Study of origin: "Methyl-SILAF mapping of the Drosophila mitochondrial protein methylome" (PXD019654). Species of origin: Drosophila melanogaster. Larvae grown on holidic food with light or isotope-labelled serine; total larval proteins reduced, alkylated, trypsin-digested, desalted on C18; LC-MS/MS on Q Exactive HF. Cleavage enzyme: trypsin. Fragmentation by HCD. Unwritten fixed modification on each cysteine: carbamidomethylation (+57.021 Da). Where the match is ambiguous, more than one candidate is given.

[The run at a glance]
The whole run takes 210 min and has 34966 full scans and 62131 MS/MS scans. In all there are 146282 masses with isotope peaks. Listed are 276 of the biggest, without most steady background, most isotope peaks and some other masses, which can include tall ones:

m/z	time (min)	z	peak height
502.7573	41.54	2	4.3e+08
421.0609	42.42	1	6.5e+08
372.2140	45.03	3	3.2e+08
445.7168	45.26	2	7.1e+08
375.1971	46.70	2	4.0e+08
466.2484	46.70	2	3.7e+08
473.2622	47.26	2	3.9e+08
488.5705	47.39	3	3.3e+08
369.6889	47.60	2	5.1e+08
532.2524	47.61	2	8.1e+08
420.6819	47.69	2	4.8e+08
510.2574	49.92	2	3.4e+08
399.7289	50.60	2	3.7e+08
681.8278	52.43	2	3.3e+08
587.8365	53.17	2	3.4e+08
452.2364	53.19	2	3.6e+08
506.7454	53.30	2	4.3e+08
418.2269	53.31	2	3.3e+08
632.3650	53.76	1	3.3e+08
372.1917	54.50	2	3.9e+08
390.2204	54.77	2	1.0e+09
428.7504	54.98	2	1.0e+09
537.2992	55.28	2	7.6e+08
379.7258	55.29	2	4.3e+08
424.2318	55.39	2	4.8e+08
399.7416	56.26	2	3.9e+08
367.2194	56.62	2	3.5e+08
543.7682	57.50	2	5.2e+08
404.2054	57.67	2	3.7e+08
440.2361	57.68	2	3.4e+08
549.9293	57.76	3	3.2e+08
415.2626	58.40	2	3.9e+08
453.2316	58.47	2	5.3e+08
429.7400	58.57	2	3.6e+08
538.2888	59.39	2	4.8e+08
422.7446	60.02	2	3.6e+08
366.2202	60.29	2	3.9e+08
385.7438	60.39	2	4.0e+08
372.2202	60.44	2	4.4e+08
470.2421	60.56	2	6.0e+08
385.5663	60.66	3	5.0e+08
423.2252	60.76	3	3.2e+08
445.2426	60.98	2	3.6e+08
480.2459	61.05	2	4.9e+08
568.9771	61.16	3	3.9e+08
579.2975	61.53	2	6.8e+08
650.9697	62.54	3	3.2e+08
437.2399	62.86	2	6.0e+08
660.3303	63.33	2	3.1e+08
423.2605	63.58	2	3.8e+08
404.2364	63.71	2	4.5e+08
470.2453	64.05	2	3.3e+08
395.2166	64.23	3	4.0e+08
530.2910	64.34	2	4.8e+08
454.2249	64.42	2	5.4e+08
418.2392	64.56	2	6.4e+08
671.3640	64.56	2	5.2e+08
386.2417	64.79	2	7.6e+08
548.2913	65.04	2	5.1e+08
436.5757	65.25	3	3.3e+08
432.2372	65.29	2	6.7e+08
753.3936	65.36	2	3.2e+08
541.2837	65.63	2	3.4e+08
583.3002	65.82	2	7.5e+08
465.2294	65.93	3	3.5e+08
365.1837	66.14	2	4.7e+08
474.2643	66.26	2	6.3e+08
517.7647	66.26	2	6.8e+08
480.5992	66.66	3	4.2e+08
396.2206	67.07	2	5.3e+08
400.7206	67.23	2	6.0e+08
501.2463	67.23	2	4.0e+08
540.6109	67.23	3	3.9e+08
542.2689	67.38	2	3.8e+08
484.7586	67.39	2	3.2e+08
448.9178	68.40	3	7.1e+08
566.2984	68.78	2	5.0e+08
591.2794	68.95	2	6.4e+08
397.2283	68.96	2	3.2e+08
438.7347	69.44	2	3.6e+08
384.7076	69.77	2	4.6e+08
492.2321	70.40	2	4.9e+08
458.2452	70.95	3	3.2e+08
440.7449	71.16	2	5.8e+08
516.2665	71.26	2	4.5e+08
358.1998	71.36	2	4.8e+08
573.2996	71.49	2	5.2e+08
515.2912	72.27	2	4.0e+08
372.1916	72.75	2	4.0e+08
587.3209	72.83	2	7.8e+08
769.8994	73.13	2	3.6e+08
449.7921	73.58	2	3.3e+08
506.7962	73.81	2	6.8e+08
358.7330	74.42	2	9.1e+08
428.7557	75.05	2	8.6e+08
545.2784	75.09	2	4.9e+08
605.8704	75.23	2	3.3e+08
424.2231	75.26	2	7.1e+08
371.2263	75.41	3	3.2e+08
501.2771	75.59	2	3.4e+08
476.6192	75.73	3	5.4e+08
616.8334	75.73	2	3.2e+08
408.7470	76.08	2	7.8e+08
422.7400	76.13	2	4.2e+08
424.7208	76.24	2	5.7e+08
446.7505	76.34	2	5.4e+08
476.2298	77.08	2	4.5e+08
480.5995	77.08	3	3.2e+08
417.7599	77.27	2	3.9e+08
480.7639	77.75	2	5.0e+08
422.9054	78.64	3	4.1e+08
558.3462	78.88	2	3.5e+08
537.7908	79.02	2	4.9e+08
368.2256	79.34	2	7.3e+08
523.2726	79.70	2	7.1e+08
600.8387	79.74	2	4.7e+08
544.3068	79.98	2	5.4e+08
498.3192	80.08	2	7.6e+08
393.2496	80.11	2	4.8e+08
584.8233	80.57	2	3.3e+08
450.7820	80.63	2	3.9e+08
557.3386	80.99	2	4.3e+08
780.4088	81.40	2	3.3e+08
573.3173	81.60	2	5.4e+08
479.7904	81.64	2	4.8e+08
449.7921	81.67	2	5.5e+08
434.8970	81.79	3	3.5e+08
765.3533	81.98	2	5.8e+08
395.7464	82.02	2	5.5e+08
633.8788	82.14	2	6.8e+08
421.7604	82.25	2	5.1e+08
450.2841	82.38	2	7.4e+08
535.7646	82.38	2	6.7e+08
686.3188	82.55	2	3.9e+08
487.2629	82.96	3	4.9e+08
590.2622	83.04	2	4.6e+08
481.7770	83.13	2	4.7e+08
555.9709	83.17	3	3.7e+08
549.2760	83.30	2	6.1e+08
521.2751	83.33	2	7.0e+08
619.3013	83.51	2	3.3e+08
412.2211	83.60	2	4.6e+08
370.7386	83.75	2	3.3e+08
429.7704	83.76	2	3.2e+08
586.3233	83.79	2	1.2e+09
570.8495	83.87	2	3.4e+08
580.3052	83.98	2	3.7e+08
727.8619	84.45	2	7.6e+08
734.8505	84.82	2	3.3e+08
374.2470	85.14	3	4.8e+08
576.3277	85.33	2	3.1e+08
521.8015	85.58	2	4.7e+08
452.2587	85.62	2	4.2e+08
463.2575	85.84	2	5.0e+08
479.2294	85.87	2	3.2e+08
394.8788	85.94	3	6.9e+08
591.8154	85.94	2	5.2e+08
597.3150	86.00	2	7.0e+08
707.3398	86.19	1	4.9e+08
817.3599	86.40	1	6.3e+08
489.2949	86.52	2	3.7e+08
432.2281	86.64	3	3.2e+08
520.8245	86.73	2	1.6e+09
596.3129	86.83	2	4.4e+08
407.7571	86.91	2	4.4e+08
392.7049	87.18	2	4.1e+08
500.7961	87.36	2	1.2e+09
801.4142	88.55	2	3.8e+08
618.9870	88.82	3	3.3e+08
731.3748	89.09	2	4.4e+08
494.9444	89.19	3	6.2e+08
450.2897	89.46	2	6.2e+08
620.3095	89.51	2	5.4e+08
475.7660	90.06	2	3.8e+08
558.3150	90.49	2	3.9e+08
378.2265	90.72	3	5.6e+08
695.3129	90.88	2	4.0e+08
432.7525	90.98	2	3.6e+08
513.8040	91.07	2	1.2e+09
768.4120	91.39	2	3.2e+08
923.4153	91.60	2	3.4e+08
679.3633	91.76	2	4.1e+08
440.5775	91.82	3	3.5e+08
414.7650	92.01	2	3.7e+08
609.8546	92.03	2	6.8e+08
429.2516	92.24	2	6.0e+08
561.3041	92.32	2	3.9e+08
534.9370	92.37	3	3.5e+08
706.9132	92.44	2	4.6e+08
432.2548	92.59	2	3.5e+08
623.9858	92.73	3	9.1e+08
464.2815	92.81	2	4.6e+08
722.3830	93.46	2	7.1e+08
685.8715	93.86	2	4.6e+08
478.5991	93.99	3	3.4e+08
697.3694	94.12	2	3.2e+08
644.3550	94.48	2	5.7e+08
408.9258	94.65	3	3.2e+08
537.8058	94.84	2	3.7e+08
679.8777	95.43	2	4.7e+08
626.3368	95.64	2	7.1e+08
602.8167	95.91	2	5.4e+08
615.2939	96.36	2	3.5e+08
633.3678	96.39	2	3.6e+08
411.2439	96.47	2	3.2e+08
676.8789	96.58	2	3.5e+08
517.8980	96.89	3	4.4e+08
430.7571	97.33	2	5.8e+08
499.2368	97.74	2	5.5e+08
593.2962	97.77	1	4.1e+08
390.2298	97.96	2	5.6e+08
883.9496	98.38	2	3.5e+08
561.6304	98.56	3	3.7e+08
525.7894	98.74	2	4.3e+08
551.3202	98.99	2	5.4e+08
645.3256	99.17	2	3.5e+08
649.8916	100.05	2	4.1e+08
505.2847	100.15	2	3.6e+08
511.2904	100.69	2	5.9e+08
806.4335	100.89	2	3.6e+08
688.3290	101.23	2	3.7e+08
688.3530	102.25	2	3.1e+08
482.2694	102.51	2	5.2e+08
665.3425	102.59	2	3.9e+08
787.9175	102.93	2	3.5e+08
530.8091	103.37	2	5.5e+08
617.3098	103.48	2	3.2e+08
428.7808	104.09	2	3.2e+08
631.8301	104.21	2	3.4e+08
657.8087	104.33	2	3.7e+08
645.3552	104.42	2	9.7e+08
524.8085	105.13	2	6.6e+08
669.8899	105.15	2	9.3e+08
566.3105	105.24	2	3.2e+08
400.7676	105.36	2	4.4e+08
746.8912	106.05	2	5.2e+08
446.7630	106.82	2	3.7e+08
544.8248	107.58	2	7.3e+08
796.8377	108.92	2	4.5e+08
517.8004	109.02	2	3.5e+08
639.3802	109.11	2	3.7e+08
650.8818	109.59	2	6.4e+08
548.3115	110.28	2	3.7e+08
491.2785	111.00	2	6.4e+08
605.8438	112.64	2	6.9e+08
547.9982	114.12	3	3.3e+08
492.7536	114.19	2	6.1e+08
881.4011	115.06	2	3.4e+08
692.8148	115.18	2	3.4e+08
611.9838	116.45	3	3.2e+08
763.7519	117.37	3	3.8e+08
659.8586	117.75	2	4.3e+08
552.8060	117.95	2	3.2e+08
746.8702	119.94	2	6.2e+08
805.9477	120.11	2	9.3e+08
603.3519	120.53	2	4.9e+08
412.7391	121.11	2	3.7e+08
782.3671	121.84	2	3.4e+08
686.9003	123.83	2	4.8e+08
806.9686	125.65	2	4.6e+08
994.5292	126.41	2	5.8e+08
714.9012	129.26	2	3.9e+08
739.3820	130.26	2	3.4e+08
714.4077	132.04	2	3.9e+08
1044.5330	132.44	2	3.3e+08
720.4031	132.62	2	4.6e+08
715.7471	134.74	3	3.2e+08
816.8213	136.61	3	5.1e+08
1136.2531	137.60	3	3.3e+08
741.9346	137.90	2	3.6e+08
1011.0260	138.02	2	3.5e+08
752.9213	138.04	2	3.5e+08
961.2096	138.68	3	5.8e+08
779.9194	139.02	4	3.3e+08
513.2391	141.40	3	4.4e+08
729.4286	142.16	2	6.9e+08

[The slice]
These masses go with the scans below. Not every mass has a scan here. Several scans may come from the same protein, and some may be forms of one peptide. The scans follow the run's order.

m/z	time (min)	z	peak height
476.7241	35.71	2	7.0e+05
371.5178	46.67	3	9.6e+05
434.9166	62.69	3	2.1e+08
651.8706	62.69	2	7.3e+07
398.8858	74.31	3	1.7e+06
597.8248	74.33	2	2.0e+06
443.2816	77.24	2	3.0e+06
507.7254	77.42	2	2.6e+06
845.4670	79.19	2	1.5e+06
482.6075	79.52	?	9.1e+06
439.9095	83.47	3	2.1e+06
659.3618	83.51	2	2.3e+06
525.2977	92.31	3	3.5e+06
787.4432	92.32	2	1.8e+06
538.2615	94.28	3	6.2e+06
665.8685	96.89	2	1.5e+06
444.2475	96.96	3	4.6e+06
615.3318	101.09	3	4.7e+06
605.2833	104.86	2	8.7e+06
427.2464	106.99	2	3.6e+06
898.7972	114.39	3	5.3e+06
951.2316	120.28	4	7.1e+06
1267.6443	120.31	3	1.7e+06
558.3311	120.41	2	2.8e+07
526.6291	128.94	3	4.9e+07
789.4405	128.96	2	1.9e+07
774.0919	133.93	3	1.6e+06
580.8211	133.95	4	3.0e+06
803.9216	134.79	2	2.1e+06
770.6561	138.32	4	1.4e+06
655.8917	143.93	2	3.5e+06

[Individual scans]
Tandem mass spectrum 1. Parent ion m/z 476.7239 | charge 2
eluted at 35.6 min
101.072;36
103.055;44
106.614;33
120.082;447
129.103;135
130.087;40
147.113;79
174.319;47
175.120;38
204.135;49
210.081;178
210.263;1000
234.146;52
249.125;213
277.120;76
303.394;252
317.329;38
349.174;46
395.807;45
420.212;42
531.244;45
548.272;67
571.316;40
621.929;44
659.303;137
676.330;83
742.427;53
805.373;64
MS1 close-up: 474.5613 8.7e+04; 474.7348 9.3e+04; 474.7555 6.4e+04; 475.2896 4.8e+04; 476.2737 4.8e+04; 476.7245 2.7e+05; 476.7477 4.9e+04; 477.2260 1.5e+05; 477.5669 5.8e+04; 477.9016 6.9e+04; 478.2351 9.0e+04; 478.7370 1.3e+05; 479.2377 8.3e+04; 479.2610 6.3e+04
Top candidate: FEQQASDK (secure)
Protein: Lysine--tRNA ligase (Aats-lys-RC, G7H7Z0)
Peak identities: y1 147.113, y3 349.174, y4 420.212, y5 548.272, y6 676.330, y7 805.373, b2 277.120, y1-H2O 129.103, y1-NH3 130.087, y5-NH3 531.244, y6-NH3 659.303, a2 249.125, Q immonium 101.072, F immonium 120.082

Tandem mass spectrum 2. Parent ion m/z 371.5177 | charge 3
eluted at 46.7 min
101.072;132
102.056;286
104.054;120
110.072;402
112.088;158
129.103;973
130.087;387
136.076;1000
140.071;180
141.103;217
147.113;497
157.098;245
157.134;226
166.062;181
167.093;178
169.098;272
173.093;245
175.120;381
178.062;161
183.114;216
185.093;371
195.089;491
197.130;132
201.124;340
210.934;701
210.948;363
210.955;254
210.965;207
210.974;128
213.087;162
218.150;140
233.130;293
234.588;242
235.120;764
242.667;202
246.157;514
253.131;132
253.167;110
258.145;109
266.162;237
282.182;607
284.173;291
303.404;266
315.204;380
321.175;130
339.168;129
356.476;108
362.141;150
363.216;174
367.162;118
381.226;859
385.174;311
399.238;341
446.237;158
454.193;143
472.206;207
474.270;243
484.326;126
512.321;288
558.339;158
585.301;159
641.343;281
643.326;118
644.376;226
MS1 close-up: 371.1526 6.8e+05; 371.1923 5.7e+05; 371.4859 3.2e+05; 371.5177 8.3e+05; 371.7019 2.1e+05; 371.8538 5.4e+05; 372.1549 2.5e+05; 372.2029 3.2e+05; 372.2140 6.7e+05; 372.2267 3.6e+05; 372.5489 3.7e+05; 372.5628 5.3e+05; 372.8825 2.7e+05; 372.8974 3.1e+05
Top candidate: SPATDPYPHK (secure)
Protein: Lysine--tRNA ligase (Aats-lys-RC, G7H7Z0)
Peak identities: y1 147.113, y2 284.173, y3 381.226, y5 641.343, y5 2+ 321.175, b2 185.093, b5 472.206, y1-H2O 129.103, y1-NH3 130.087, y2-H2O 266.162, y3-H2O 363.216, b4-H2O 339.168, b5-H2O 454.193, a2 157.098, internal-PATD 385.174, H immonium 110.072, Y immonium 136.076

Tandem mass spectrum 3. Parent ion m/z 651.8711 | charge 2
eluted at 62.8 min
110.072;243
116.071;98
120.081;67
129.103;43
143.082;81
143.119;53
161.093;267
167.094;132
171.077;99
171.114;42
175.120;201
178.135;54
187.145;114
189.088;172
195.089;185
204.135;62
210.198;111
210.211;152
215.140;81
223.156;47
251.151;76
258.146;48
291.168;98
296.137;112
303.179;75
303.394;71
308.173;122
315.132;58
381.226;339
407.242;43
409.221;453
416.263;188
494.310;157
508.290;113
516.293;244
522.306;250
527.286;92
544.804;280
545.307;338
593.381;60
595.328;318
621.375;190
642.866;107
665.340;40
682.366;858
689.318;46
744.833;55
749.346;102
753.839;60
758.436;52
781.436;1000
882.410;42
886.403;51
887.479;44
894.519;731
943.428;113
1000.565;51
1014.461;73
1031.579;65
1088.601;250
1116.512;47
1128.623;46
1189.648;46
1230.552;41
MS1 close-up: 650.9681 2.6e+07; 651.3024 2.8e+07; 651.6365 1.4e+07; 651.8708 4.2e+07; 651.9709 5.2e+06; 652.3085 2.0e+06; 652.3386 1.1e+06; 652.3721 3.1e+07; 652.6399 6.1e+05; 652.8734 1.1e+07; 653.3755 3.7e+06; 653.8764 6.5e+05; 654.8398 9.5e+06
Top candidate: ITGHLVHELQR (secure)
Protein: HL08109p (Acaa, Q9VL70)
Peak identities: y1 175.120, y2 303.179, y3 416.263, y4 545.307, y5 682.366, y6 781.436, y7 894.519, y8 1031.579, y8 2+ 516.293, y9 1088.601, y9 2+ 544.804, y10 1189.648, y10 2+ 595.328, b2 215.140, b4 409.221, b5 522.306, b6 621.375, b7 758.436, b8 887.479, b9 1000.565, b10 1128.623, y5-NH3 665.340, a2 187.145, a4 381.226, a5 494.310, a6 593.381, precursor-H2O 2+ 642.866, internal-GH-CO 167.094, internal-GH 195.089, internal-HL-CO 223.156, internal-HL 251.151, internal-TGH 296.137, internal-GHL 308.173, internal-GHLV 407.242, H immonium 110.072
Likely also present: TSSGIEFNTAGHSNQESGK [z=3] - b2 189.088, y2 204.135, y3 291.168, y7 749.346, y8 886.403, y9 943.428, y10 1014.461

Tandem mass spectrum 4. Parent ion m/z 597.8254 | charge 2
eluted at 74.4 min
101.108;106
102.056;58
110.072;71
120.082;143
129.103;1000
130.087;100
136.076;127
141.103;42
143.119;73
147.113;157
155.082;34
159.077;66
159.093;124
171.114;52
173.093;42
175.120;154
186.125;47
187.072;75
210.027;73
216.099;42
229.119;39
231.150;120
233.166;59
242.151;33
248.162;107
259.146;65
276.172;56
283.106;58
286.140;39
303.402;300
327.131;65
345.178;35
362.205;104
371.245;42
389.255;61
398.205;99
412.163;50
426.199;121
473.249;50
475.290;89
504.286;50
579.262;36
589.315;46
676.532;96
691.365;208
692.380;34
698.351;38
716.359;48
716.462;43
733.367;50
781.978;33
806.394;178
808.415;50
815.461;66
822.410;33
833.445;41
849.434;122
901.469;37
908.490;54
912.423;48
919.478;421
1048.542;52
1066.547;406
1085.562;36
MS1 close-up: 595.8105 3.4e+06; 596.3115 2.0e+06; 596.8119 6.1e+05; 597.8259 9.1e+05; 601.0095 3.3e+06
Top candidate: KFLDSELNTK (secure)
Protein: Metaxin-1 homolog (CG9393, Q9VHB6)
Peak identities: y1 147.113, y2 248.162, y3 362.205, y4 475.290, y6 691.365, y7 806.394, y8 919.478, y9 1066.547, b2 276.172, b3 389.255, b4 504.286, b7 833.445, b9 1048.542, y1-H2O 129.103, y1-NH3 130.087, y3-NH3 345.178, y8-H2O 901.469, b2-NH3 259.146, b3-H2O 371.245, a1 101.108, precursor-NH3 2+ 589.315, E immonium 102.056, F immonium 120.082

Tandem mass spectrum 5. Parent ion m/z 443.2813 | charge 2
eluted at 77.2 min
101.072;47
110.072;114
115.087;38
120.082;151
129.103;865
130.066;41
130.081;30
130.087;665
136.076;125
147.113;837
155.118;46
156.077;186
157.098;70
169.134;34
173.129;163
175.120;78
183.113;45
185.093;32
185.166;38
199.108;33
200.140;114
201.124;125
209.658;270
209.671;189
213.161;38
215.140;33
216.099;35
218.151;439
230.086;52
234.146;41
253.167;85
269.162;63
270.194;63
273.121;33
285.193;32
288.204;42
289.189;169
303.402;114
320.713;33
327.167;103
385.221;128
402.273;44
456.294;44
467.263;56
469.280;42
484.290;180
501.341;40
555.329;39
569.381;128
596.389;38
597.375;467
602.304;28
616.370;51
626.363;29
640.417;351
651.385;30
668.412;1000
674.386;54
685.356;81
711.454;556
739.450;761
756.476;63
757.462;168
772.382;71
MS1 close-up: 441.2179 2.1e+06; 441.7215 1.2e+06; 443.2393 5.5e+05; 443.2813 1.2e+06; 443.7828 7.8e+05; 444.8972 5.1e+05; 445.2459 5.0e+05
Top candidate: QKNLLAAK (favoured)
Protein: CG18266 protein (CG18266, A0AMX3), if the peptide is right
Peak identities: y1 147.113, y2 218.151, y3 289.189, y4 402.273, b4 484.290, b5 597.375, b6 668.412, b7 739.450, y1-H2O 129.103, y1-NH3 130.087, y2-H2O 200.140, y2-NH3 201.124, b4-NH3 467.263, b6-NH3 651.385, a1 101.072, a4 456.294, a5 569.381, a6 640.417, a7 711.454

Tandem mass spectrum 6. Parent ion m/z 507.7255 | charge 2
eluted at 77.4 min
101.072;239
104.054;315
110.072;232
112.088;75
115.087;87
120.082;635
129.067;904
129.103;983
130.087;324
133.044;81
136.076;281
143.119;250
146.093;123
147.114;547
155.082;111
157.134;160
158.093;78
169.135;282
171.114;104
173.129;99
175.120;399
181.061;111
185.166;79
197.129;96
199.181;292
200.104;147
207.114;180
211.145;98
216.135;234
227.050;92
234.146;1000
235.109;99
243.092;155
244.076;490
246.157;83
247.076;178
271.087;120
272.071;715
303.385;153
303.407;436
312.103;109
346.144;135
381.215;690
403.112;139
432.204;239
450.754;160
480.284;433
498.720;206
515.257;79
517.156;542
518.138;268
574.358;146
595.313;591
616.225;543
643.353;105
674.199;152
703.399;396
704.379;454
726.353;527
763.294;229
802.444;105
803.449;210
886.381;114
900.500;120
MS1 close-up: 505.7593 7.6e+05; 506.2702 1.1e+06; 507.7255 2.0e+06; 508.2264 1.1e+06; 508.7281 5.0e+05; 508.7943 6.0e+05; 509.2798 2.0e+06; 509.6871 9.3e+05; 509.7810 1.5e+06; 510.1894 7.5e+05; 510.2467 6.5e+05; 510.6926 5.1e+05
Top candidate: QCMDVFSK (secure)
Protein: Serine protease K12H4.7 (Dmel\CG9953, Q9VS02)
Peak identities: y1 147.114, y2 234.146, y3 381.215, y4 480.284, y5 595.313, y6 726.353, y7 886.381, y1-H2O 129.103, y1-NH3 130.087, y2-H2O 216.135, b2-H2O 271.087, b2-NH3 272.071, b3-NH3 403.112, b4-H2O 517.156, b4-NH3 518.138, b5-H2O 616.225, b6-H2O 763.294, a1 101.072, precursor-H2O 2+ 498.720, internal-FS-CO 207.114, internal-FS 235.109, internal-MD 247.076, internal-MDV 346.144, M immonium 104.054, F immonium 120.082, C(cam) immonium 133.044

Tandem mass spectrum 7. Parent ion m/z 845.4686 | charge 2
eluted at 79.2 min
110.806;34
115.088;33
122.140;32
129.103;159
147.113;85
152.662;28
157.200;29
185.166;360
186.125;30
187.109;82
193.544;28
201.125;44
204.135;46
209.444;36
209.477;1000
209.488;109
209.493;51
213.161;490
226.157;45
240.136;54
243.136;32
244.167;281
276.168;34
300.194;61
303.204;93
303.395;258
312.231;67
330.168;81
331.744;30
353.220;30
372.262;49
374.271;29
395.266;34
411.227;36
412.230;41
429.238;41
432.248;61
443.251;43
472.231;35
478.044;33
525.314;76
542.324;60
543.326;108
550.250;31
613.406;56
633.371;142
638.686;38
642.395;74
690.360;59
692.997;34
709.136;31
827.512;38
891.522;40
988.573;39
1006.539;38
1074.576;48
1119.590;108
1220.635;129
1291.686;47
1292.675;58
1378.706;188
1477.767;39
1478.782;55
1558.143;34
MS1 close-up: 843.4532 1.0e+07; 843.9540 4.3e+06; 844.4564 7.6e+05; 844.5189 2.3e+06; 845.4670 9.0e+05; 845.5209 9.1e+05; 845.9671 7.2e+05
Top candidate: LVVSATNDNYGALKPK (secure)
Protein: Serine protease K12H4.7 (Dmel\CG9953, Q9VS02)
Peak identities: y1 147.113, y2 244.167, y3 372.262, y6 613.406, y10 1119.590, y11 1220.635, y13 1378.706, y14 1477.767, b2 213.161, b3 312.231, y1-H2O 129.103, y2-H2O 226.157, a2 185.166, y14 isotope 1478.782

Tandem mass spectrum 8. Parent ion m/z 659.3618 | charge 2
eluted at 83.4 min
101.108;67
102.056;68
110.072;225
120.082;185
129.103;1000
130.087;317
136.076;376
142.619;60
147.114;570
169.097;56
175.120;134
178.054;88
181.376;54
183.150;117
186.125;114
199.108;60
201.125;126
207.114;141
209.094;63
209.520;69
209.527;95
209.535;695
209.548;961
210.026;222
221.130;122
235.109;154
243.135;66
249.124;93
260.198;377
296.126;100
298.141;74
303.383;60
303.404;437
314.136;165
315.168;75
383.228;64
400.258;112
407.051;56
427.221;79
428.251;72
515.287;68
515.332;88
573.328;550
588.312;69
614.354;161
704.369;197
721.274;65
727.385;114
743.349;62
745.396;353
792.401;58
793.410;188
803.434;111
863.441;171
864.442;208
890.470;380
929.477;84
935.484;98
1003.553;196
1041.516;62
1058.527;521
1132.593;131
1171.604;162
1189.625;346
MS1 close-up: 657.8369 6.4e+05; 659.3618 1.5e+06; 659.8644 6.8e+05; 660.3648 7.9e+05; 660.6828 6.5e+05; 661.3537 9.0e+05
Top candidate: KGELSVMPSEIK (secure)
Protein: Lysine--tRNA ligase (Aats-lys-RC, G7H7Z0)
Peak identities: y1 147.114, y2 260.198, y5 573.328, y6 704.369, y7 803.434, y8 890.470, y9 1003.553, y10 1132.593, y11 1189.625, b2 186.125, b3 315.168, b4 428.251, b5 515.287, b6 614.354, b7 745.396, b9 929.477, b10 1058.527, b11 1171.604, y1-H2O 129.103, y1-NH3 130.087, b2-NH3 169.097, b3-NH3 298.141, b7-H2O 727.385, a1 101.108, a4 400.258, internal-LS 201.125, internal-EL 243.135, internal-PSE-H2O 296.126, internal-PSE 314.136, internal-PSEI 427.221, E immonium 102.056

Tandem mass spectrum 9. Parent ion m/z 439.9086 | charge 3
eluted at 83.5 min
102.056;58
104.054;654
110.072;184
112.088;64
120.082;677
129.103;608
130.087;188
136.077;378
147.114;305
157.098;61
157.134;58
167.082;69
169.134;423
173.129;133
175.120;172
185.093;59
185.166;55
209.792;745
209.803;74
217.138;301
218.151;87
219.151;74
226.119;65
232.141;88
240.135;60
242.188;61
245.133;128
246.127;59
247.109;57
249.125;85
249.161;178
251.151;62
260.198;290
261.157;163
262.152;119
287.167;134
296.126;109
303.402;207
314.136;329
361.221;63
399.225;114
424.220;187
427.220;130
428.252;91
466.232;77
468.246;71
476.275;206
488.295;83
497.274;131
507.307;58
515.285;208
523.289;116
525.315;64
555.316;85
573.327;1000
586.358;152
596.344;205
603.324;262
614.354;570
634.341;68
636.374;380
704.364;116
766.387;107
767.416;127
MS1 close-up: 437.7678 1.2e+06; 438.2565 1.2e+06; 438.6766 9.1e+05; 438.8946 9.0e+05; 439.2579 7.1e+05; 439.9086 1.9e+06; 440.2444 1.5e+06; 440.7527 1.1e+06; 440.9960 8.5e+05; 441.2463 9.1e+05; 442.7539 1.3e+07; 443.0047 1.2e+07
The same neutral mass as scan 8, at another charge and at about the same time. Shared peaks include scan 8's b4, b5, b6, y1, y2, y5 and y6.
Top candidate: KGELSVMPSEIK (secure)
Protein: Lysine--tRNA ligase (Aats-lys-RC, G7H7Z0)
Peak identities: y1 147.114, y2 260.198, y4 476.275, y5 573.327, y5 2+ 287.167, y6 704.364, b4 428.252, b5 515.285, b6 614.354, y1-H2O 129.103, y1-NH3 130.087, y2-H2O 242.188, y5-H2O 555.316, b5-H2O 497.274, b6-H2O 596.344, a6 586.358, internal-PSE-H2O 296.126, internal-PSE 314.136, internal-PSEI 427.220, E immonium 102.056, M immonium 104.054

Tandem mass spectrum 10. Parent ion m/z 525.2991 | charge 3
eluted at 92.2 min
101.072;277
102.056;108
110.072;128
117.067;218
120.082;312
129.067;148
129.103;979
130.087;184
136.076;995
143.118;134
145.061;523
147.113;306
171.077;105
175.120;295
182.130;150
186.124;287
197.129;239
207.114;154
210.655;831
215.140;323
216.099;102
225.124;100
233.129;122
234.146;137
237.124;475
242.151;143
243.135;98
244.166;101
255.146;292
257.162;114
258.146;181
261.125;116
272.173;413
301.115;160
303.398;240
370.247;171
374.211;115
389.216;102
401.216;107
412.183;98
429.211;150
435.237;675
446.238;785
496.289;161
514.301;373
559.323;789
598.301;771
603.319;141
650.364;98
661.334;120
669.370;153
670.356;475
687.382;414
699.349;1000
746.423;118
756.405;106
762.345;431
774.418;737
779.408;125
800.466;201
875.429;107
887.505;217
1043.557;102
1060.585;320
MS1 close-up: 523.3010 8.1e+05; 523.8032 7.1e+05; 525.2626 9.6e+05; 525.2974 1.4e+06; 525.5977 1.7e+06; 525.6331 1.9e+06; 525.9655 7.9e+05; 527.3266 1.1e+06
Top candidate: SGAGKLPYLQIGNQK (secure)
Protein: Metaxin-1 homolog (CG9393, Q9VHB6)
Peak identities: y1 147.113, y3 389.216, y4 446.238, y5 559.323, y6 687.382, y7 800.466, y9 1060.585, b2 145.061, b3 216.099, b5 401.216, b6 514.301, b8 774.418, b9 887.505, b13 2+ 650.364, y1-H2O 129.103, y1-NH3 130.087, y2-H2O 257.162, y2-NH3 258.146, y4-NH3 429.211, y6-NH3 670.356, y9-NH3 1043.557, b6-H2O 496.289, b8-H2O 756.405, a2 117.067, a8 746.423, internal-GA 129.067, internal-GK 186.124, internal-PY-CO 233.129, internal-LQ 242.151, internal-PY 261.125, internal-AGKL 370.247, internal-LPY 374.211, Q immonium 101.072, Y immonium 136.076

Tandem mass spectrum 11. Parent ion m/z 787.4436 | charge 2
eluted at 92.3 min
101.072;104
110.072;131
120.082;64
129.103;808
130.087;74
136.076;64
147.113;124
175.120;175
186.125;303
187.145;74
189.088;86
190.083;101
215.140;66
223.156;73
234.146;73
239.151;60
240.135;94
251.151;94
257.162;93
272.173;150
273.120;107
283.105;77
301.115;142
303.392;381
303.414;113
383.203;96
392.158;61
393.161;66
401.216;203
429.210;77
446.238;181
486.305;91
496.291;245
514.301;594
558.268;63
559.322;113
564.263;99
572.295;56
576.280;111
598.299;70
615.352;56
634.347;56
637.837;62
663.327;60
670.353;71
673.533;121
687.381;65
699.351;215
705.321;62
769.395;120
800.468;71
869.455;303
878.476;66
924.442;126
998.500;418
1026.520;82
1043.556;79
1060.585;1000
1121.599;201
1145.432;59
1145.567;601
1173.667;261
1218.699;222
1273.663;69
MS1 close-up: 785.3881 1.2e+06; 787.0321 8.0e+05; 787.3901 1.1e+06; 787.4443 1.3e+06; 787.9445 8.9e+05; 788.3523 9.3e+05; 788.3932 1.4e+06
The same neutral mass as scan 10, in a different charge state and at about the same time. Recurring here: that scan's b5, b6, y1, y4, y5, y6, y7 and y9.
Top candidate: SGAGKLPYLQIGNQK (secure)
Protein: Metaxin-1 homolog (CG9393, Q9VHB6)
Peak identities: y1 147.113, y4 446.238, y5 559.322, y6 687.381, y7 800.468, y9 1060.585, y10 1173.667, b4 273.120, b5 401.216, b6 514.301, y1-H2O 129.103, y1-NH3 130.087, y2-H2O 257.162, y4-NH3 429.210, y6-NH3 670.353, y9-NH3 1043.556, b5-H2O 383.203, b6-H2O 496.291, a6 486.305, internal-PYLQI 615.352, Q immonium 101.072, Y immonium 136.076

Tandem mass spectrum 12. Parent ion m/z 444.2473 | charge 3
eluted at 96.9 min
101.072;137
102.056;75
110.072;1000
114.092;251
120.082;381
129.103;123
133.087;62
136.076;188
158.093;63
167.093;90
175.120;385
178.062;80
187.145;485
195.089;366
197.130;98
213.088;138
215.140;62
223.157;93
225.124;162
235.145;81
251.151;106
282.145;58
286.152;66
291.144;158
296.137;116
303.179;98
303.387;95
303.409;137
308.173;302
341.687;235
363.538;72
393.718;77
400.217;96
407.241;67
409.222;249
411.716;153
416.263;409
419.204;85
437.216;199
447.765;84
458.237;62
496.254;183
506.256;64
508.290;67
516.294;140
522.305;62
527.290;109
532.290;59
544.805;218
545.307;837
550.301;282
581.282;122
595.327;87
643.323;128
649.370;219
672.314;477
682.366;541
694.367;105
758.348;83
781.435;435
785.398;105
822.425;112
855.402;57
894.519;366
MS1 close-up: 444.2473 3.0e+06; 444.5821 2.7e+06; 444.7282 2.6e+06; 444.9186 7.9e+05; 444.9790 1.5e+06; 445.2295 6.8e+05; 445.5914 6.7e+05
Relative to scan 3, this peptide measures about 27.99 Da heavier. Shared peaks include that scan's y3, y4, y5, y6, y7, y8 2+, y9 2+ and y10 2+. Shifted by that mass: that scan's b4 to 437.216, b5 to 550.301, b6 to 649.370.
Top candidate: (fo)-ITGHLVHELQR (probable)
Protein: HL08109p (Acaa, Q9VL70)
Peak identities: y1 175.120, y2 303.179, y3 416.263, y4 545.307, y5 682.366, y5 2+ 341.687, y6 781.435, y7 894.519, y7 2+ 447.765, y8 2+ 516.294, y9 2+ 544.805, y9 3+ 363.538, y10 2+ 595.327, b4 437.216, b5 550.301, b6 649.370, b7 2+ 393.718, b8 2+ 458.237, y1-NH3 158.093, y2-NH3 286.152, y4-H2O 527.290, b2-H2O 225.124, b3-H2O 282.145, b4-H2O 419.204, b5-H2O 532.290, a1 114.092, a2 215.140, a4 409.222, a5 522.305, internal-GH-CO 167.093, internal-GH 195.089, internal-HL-CO 223.157, internal-HL 251.151, internal-TGH 296.137, internal-GHL 308.173, internal-GHLV 407.241, Q immonium 101.072, E immonium 102.056, H immonium 110.072

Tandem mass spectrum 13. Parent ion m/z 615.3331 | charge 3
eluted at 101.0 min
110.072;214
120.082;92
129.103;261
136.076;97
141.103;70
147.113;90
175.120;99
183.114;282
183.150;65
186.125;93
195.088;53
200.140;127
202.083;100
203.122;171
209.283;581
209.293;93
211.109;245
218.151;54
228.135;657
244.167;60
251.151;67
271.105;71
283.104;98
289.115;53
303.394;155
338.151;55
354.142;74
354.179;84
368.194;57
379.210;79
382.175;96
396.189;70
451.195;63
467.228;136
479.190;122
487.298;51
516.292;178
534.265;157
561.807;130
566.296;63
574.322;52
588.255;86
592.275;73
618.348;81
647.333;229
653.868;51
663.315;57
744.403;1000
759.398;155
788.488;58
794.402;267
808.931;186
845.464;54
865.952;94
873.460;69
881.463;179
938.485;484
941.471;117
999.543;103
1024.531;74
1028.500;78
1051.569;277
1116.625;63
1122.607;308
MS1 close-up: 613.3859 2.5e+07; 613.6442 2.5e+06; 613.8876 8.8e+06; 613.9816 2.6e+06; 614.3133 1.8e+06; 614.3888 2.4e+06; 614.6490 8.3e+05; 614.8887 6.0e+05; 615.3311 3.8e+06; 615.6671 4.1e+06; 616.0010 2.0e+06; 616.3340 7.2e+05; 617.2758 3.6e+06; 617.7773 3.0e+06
Top candidate: LNVN(-nh3)GGAIALGHPLGASGSR (favoured)
Protein: HL08109p (Acaa, Q9VL70), if the peptide is right
Peak identities: y1 175.120, y6 534.265, y8 744.403, y9 881.463, y10 938.485, y11 1051.569, y12 1122.607, y12 2+ 561.807, y13 2+ 618.348, y14 2+ 653.868, y17 2+ 759.398, y18 2+ 808.931, y19 2+ 865.952, b2 228.135, b2-NH3 211.109, b7-NH3 592.275, a2 200.140, internal-GH 195.088, internal-N(-nh3)GGA 283.104, internal-ALGH 379.210, H immonium 110.072

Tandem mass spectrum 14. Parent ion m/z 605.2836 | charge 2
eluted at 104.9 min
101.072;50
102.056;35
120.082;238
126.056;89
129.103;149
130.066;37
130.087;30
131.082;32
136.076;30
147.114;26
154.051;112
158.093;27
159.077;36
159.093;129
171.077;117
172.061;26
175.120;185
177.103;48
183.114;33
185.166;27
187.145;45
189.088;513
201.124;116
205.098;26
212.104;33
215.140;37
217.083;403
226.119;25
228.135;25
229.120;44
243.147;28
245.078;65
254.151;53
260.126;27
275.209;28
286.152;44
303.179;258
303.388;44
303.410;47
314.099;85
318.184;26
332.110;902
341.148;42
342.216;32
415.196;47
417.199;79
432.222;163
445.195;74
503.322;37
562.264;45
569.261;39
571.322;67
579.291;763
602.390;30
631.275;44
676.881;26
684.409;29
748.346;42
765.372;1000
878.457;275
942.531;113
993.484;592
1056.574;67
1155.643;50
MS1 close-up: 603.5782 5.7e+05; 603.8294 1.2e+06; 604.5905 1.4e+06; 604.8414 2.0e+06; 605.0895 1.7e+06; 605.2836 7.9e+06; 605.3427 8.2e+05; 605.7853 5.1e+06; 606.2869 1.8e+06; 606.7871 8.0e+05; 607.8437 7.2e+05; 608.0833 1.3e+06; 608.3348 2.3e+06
Top candidate: SEDLWFEQR (secure)
Protein: Serine protease K12H4.7 (Dmel\CG9953, Q9VS02)
Peak identities: y1 175.120, y2 303.179, y3 432.222, y4 579.291, y5 765.372, y6 878.457, y7 993.484, b2 217.083, b3 332.110, b4 445.195, b5 631.275, y1-NH3 158.093, y2-NH3 286.152, y3-NH3 415.196, y4-NH3 562.264, y5-NH3 748.346, b3-H2O 314.099, a2 189.088, a4 417.199, internal-DL-CO 201.124, internal-DL 229.120, internal-ED 245.078, Q immonium 101.072, E immonium 102.056, F immonium 120.082, W immonium 159.093

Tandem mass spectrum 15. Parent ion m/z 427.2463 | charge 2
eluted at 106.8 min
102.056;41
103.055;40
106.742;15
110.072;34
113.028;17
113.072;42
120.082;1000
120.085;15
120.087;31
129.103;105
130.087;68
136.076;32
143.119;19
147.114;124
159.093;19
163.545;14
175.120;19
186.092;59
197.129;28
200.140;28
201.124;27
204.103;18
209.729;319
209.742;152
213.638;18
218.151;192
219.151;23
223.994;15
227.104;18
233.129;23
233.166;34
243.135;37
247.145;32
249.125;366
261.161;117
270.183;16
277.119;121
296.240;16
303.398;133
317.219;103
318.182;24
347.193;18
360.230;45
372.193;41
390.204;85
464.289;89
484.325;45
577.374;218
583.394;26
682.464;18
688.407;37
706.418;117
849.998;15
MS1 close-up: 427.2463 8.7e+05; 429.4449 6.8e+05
Top candidate: FELFVAK (secure)
Protein: Lysine--tRNA ligase (Aats-lys-RC, G7H7Z0)
Peak identities: y1 147.114, y2 218.151, y3 317.219, y4 464.289, y5 577.374, y6 706.418, b2 277.119, b3 390.204, y1-H2O 129.103, y1-NH3 130.087, y2-H2O 200.140, y2-NH3 201.124, y6-H2O 688.407, b3-H2O 372.193, a2 249.125, internal-FV-CO 219.151, internal-LF-CO 233.166, internal-EL 243.135, internal-FV 247.145, internal-LF 261.161, internal-FVA 318.182, internal-LFV 360.230, E immonium 102.056, F immonium 120.082

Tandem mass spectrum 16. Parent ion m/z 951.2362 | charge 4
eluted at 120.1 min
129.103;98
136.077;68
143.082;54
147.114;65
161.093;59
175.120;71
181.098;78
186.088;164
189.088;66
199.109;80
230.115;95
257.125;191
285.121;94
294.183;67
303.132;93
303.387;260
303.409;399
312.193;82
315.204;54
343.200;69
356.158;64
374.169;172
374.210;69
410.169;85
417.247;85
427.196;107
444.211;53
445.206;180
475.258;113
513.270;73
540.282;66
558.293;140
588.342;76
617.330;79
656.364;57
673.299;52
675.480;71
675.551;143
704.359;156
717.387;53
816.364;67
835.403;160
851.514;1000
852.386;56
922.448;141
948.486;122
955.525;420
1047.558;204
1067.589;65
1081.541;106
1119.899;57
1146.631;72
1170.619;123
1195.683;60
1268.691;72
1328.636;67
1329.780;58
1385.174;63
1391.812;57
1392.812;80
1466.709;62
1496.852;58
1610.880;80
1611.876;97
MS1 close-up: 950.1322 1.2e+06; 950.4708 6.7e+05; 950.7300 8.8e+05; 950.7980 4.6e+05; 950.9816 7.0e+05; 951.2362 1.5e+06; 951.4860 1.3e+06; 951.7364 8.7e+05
Top candidate: STNAALPTIYIEGTAHCAN(deam)MYEPVKTDPPQLVAAR at M+1 (favoured); else STNAALPTIYIEGTAHCANMYEPVKTDPPQLVAAR at M+2 (outside chance)
Protein: Serine protease K12H4.7 (Dmel\CG9953, Q9VS02)
Peak identities for the first candidate: y1 175.120, y8 851.514, y10 1067.589, y11 1195.683, y13 1391.812, y24 2+ 1328.636, y25 2+ 1385.174, y26 2+ 1466.709, b2 189.088, b3 303.132, b4 374.169, b5 445.206, b6 558.293, y9-NH3 2+ 475.258, b3-H2O 285.121, b4-H2O 356.158, b5-H2O 427.196, b6-H2O 540.282, a2 161.093, internal-GTA 230.115, internal-NAA 257.125, internal-LPT-H2O 294.183, internal-LPT 312.193, internal-PTIYI 588.342, internal-PTIYIE 717.387, Y immonium 136.077, y13 isotope 1392.812

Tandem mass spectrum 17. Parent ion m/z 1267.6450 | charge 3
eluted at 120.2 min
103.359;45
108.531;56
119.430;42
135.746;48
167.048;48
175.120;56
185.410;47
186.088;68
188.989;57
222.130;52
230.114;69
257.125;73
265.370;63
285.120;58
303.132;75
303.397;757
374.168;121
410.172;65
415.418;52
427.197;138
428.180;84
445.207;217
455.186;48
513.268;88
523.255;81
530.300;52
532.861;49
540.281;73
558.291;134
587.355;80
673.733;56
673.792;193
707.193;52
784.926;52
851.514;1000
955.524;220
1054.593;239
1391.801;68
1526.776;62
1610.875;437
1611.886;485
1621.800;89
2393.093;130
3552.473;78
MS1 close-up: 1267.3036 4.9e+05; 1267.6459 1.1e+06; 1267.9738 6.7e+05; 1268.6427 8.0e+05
Top candidate: STNAALPTIYIEGTAHCANMYEPVKTDPPQLVAAR at M+1 (uncertain)
Protein: Serine protease K12H4.7 (Dmel\CG9953, Q9VS02), if the peptide is right
Peak identities: y1 175.120, y8 851.514, y13 1391.801, y29 2+ 1621.800, b3 303.132, b4 374.168, b5 445.207, b6 558.291, b3-H2O 285.120, b5-H2O 427.197, b5-NH3 428.180, b6-H2O 540.281, internal-GTA 230.114, internal-NAA 257.125

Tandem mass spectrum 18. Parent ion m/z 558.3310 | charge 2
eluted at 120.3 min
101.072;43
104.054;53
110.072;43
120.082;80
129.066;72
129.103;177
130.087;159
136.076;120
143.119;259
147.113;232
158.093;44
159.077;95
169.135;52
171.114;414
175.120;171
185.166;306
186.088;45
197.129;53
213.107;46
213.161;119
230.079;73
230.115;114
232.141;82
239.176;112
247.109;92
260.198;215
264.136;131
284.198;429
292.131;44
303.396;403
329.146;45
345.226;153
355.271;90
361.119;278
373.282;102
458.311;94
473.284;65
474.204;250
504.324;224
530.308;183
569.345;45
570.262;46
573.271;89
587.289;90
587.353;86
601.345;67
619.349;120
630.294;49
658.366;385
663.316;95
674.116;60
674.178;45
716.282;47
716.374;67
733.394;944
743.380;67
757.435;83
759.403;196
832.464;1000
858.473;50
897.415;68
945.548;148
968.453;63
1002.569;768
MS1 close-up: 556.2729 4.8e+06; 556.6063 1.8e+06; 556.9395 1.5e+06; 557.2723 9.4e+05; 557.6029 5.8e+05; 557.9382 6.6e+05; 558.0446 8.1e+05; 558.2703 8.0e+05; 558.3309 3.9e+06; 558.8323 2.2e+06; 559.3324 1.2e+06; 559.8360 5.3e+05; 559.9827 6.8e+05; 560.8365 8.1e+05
Top candidate: LGLVNDMLLK (secure)
Protein: Serine protease K12H4.7 (Dmel\CG9953, Q9VS02)
Peak identities: y1 147.113, y2 260.198, y3 373.282, y4 504.324, y5 619.349, y6 733.394, y7 832.464, y8 945.548, y9 1002.569, b2 171.114, b3 284.198, b7 743.380, y1-H2O 129.103, y1-NH3 130.087, y3-H2O 355.271, y5-H2O 601.345, y6-NH3 716.374, a2 143.119, internal-LV-CO 185.166, internal-LV 213.161, internal-ND 230.079, internal-VND 329.146, internal-NDM 361.119, internal-NDML 474.204, M immonium 104.054

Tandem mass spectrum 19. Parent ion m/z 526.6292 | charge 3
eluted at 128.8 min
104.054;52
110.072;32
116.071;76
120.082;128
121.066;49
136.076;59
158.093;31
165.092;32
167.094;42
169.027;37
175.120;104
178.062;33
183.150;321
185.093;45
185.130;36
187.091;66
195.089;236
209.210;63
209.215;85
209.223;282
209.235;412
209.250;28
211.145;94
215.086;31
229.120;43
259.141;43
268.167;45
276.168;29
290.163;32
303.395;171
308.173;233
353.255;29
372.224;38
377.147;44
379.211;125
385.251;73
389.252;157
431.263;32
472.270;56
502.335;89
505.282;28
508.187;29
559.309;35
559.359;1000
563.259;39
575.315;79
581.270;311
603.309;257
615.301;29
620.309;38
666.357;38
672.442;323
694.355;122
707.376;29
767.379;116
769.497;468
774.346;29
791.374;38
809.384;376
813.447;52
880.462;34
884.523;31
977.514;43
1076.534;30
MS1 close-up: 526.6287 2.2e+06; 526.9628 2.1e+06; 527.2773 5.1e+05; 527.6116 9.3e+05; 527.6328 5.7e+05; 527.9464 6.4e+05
Top candidate: GHLASDLDPLGILTR (secure)
Protein: 2-oxoglutarate dehydrogenase, mitochondrial (Ogdh1, Q8IQQ0)
Peak identities: y1 175.120, y2 276.168, y3 389.252, y4 502.335, y5 559.359, y6 672.442, y7 769.497, y7 2+ 385.251, y8 884.523, b2 195.089, b3 308.173, b4 379.211, b6 581.270, b7 694.355, b8 809.384, b11 1076.534, y1-NH3 158.093, y2-NH3 259.141, y3-NH3 372.224, b3-H2O 290.163, b6-H2O 563.259, b8-H2O 791.374, a2 167.094, a7 666.357, internal-PL-CO 183.150, internal-LA 185.130, internal-PL 211.145, internal-DL 229.120, internal-PLG 268.167, H immonium 110.072

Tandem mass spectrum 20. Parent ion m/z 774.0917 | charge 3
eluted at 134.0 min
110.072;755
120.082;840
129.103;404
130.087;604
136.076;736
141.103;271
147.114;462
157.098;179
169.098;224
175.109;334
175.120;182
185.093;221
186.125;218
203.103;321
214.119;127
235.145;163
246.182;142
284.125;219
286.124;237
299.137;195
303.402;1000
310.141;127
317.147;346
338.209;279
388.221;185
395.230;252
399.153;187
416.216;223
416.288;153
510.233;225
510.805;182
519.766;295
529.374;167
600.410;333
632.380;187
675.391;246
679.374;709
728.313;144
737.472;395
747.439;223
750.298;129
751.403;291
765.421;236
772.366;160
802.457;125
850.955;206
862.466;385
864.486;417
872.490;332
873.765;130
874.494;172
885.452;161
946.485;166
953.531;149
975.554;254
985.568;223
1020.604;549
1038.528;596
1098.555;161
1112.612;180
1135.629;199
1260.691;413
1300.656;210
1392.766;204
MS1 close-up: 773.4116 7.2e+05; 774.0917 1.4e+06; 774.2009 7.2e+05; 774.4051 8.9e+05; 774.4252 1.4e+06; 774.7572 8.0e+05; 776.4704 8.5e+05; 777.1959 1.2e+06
Top candidate: TTNVLYVHGSIDPWHALGLVK (secure)
Protein: Serine protease K12H4.7 (Dmel\CG9953, Q9VS02)
Peak identities: y1 147.114, y2 246.182, y4 416.288, y5 529.374, y6 600.410, y7 737.472, y9 1020.604, y9 2+ 510.805, y10 1135.629, y13 1392.766, y14 2+ 765.421, b2 203.103, b3 317.147, b4 416.216, b12 1300.656, y1-H2O 129.103, y1-NH3 130.087, b2-H2O 185.093, b3-H2O 299.137, a2 175.109, a4 388.221, H immonium 110.072, Y immonium 136.076

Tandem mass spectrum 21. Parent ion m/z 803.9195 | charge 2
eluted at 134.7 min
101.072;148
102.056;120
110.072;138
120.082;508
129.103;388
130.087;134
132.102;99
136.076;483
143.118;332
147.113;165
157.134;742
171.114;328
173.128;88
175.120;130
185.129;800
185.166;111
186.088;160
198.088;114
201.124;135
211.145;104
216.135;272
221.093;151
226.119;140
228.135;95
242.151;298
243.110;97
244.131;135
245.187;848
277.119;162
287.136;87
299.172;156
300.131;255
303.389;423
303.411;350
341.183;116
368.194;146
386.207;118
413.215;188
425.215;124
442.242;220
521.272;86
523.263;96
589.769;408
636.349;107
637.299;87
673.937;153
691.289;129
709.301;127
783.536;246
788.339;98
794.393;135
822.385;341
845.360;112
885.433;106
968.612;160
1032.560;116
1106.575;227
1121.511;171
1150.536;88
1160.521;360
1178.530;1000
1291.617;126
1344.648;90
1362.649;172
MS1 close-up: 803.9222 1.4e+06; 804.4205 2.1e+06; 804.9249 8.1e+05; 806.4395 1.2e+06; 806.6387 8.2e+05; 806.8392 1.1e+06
Top candidate: YGIGSACIGGGQGIALL (secure)
Protein: HL08109p (Acaa, Q9VL70)
Peak identities: y1 132.102, y2 245.187, b2 221.093, b7 709.301, b8 822.385, b12 1121.511, b13 1178.530, b14 1291.617, b15 1362.649, b7-H2O 691.289, b13-H2O 1160.521, b15-H2O 1344.648, a8 794.393, a13 1150.536, internal-GIG 228.135, internal-GIA 242.151, internal-GGQ 243.110, internal-QGI 299.172, internal-GGGQ 300.131, Q immonium 101.072, Y immonium 136.076

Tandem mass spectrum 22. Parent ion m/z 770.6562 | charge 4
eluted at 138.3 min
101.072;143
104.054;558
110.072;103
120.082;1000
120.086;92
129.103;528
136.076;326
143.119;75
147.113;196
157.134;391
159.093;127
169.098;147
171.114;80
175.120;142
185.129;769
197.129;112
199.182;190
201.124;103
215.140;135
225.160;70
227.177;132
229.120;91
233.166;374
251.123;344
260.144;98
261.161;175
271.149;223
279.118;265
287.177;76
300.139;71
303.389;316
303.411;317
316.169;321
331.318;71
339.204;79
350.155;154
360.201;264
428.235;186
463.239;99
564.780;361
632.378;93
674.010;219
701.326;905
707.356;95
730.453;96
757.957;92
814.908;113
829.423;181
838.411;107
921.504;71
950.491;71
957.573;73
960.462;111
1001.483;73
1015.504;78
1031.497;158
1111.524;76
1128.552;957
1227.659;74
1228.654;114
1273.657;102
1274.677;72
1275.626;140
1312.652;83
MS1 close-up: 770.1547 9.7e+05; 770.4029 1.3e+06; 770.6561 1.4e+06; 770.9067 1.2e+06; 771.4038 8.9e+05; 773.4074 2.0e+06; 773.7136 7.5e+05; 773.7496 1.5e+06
Top candidate: LAMFLTDSNNIKEVLLFPAMKPEDANR at M+2 (probable)
Protein: Lysine--tRNA ligase (Aats-lys-RC, G7H7Z0)
Peak identities: y1 175.120, y3 360.201, y6 701.326, y7 829.423, y8 960.462, y9 1031.497, y10 1128.552, y10 2+ 564.780, y11 1275.626, b2 185.129, b3 316.169, b4 463.239, y10-NH3 1111.524, b22-H2O 2+ 1228.654, a2 157.134, internal-PA 169.098, internal-LT-H2O 197.129, internal-LL-CO 199.182, internal-EV-CO 201.124, internal-LT 215.140, internal-LL 227.177, internal-EV 229.120, internal-FL-CO 233.166, internal-MF-CO 251.123, internal-MK 260.144, internal-FL 261.161, internal-MF 279.118, internal-PAM 300.139, internal-AMF 350.155, internal-PAMK 428.235, M immonium 104.054, F immonium 120.082

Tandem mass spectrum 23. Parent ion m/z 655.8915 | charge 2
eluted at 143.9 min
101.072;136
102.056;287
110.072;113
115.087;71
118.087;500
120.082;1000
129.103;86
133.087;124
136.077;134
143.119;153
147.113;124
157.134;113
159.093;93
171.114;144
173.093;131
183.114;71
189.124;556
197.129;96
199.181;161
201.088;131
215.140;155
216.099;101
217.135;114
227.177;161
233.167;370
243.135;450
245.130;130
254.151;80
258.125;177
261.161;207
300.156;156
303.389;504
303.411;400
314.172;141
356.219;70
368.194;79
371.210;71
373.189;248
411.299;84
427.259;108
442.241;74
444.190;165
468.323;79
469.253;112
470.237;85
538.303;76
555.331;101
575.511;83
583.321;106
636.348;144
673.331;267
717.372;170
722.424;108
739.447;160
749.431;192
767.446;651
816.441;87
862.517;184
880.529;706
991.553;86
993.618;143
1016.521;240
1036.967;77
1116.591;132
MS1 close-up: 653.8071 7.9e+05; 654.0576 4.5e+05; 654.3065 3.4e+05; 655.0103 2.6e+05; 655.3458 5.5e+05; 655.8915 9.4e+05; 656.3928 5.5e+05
Top candidate: IGGGQGIALLLEAV (secure)
Protein: HL08109p (Acaa, Q9VL70)
Peak identities: y1 118.087, y2 189.124, b2 171.114, b6 470.237, b7 583.321, b9 767.446, b10 880.529, b11 993.618, y3-H2O 300.156, b8-H2O 636.348, b9-H2O 749.431, b10-H2O 862.517, a2 143.119, a6 442.241, a7 555.331, a9 739.447, internal-LEA 314.172, internal-LLE 356.219, internal-IALL 411.299, internal-LLEA 427.259, Q immonium 101.072, E immonium 102.056

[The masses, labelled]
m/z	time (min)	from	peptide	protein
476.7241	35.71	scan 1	FEQQASDK	Aats-lys-RC
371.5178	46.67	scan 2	SPATDPYPHK	Aats-lys-RC
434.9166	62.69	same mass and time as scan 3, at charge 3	ITGHLVHELQR	Acaa
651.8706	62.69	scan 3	ITGHLVHELQR	Acaa
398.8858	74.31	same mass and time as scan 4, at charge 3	KFLDSELNTK	CG9393
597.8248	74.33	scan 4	KFLDSELNTK	CG9393
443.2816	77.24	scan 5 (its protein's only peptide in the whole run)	QKNLLAAK (uncertain)	CG18266 protein (A0AMX3), if the peptide is right (rests on one peptide)
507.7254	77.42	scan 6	QCMDVFSK	Serine protease K12H4.7 (Q9VS02)
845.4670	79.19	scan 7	LVVSATNDNYGALKPK	Serine protease K12H4.7 (Q9VS02)
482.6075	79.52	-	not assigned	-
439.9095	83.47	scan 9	KGELSVMPSEIK	Aats-lys-RC
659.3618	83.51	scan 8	KGELSVMPSEIK	Aats-lys-RC
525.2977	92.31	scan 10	SGAGKLPYLQIGNQK	CG9393
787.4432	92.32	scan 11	SGAGKLPYLQIGNQK	CG9393
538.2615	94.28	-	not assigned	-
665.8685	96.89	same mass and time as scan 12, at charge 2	(fo)-ITGHLVHELQR	Acaa
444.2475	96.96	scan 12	(fo)-ITGHLVHELQR	Acaa
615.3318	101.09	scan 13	LNVN(-nh3)GGAIALGHPLGASGSR (uncertain)	Acaa, if the peptide is right
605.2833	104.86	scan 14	SEDLWFEQR	Serine protease K12H4.7 (Q9VS02)
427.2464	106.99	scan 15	FELFVAK	Aats-lys-RC
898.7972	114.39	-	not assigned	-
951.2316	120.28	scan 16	STNAALPTIYIEGTAHCAN(deam)MYEPVKTDPPQLVAAR at M+1 (uncertain)	Serine protease K12H4.7 (Q9VS02)
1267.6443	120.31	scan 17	STNAALPTIYIEGTAHCANMYEPVKTDPPQLVAAR at M+1 (uncertain)	Serine protease K12H4.7 (Q9VS02), if the peptide is right
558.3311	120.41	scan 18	LGLVNDMLLK	Serine protease K12H4.7 (Q9VS02)
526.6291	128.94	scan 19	GHLASDLDPLGILTR	Ogdh1
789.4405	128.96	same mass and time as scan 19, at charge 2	GHLASDLDPLGILTR	Ogdh1
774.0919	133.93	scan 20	TTNVLYVHGSIDPWHALGLVK	Serine protease K12H4.7 (Q9VS02)
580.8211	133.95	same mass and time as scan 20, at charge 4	TTNVLYVHGSIDPWHALGLVK	Serine protease K12H4.7 (Q9VS02)
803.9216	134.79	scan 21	YGIGSACIGGGQGIALL	Acaa
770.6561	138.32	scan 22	LAMFLTDSNNIKEVLLFPAMKPEDANR at M+2	Aats-lys-RC
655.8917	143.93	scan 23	IGGGQGIALLLEAV	Acaa

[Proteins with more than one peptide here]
- Scans 1, 2, 8, 9, 15 and 22: 5 peptides of Lysine--tRNA ligase (Aats-lys-RC, G7H7Z0). These scans cover residues 104-113, 209-220, 502-508, 528-535 and 570-596 of its 607 residues.
- Scans 3, 12, 21 and 23: 3 peptides of HL08109p (Acaa, Q9VL70). These scans cover residues 363-373 and 378-398 of its 398 residues. Scan 13 may belong here too.
- Scans 4, 10 and 11: 2 peptides of Metaxin-1 homolog (CG9393, Q9VHB6). These scans cover residues 50-64 and 271-280 of its 327 residues.
- Scans 6, 7, 14, 16, 18 and 20: 6 peptides of Serine protease K12H4.7 (Dmel\CG9953, Q9VS02). These scans cover residues 54-62, 326-335, 402-409 and 418-489 of its 508 residues. Scan 17 may belong here too.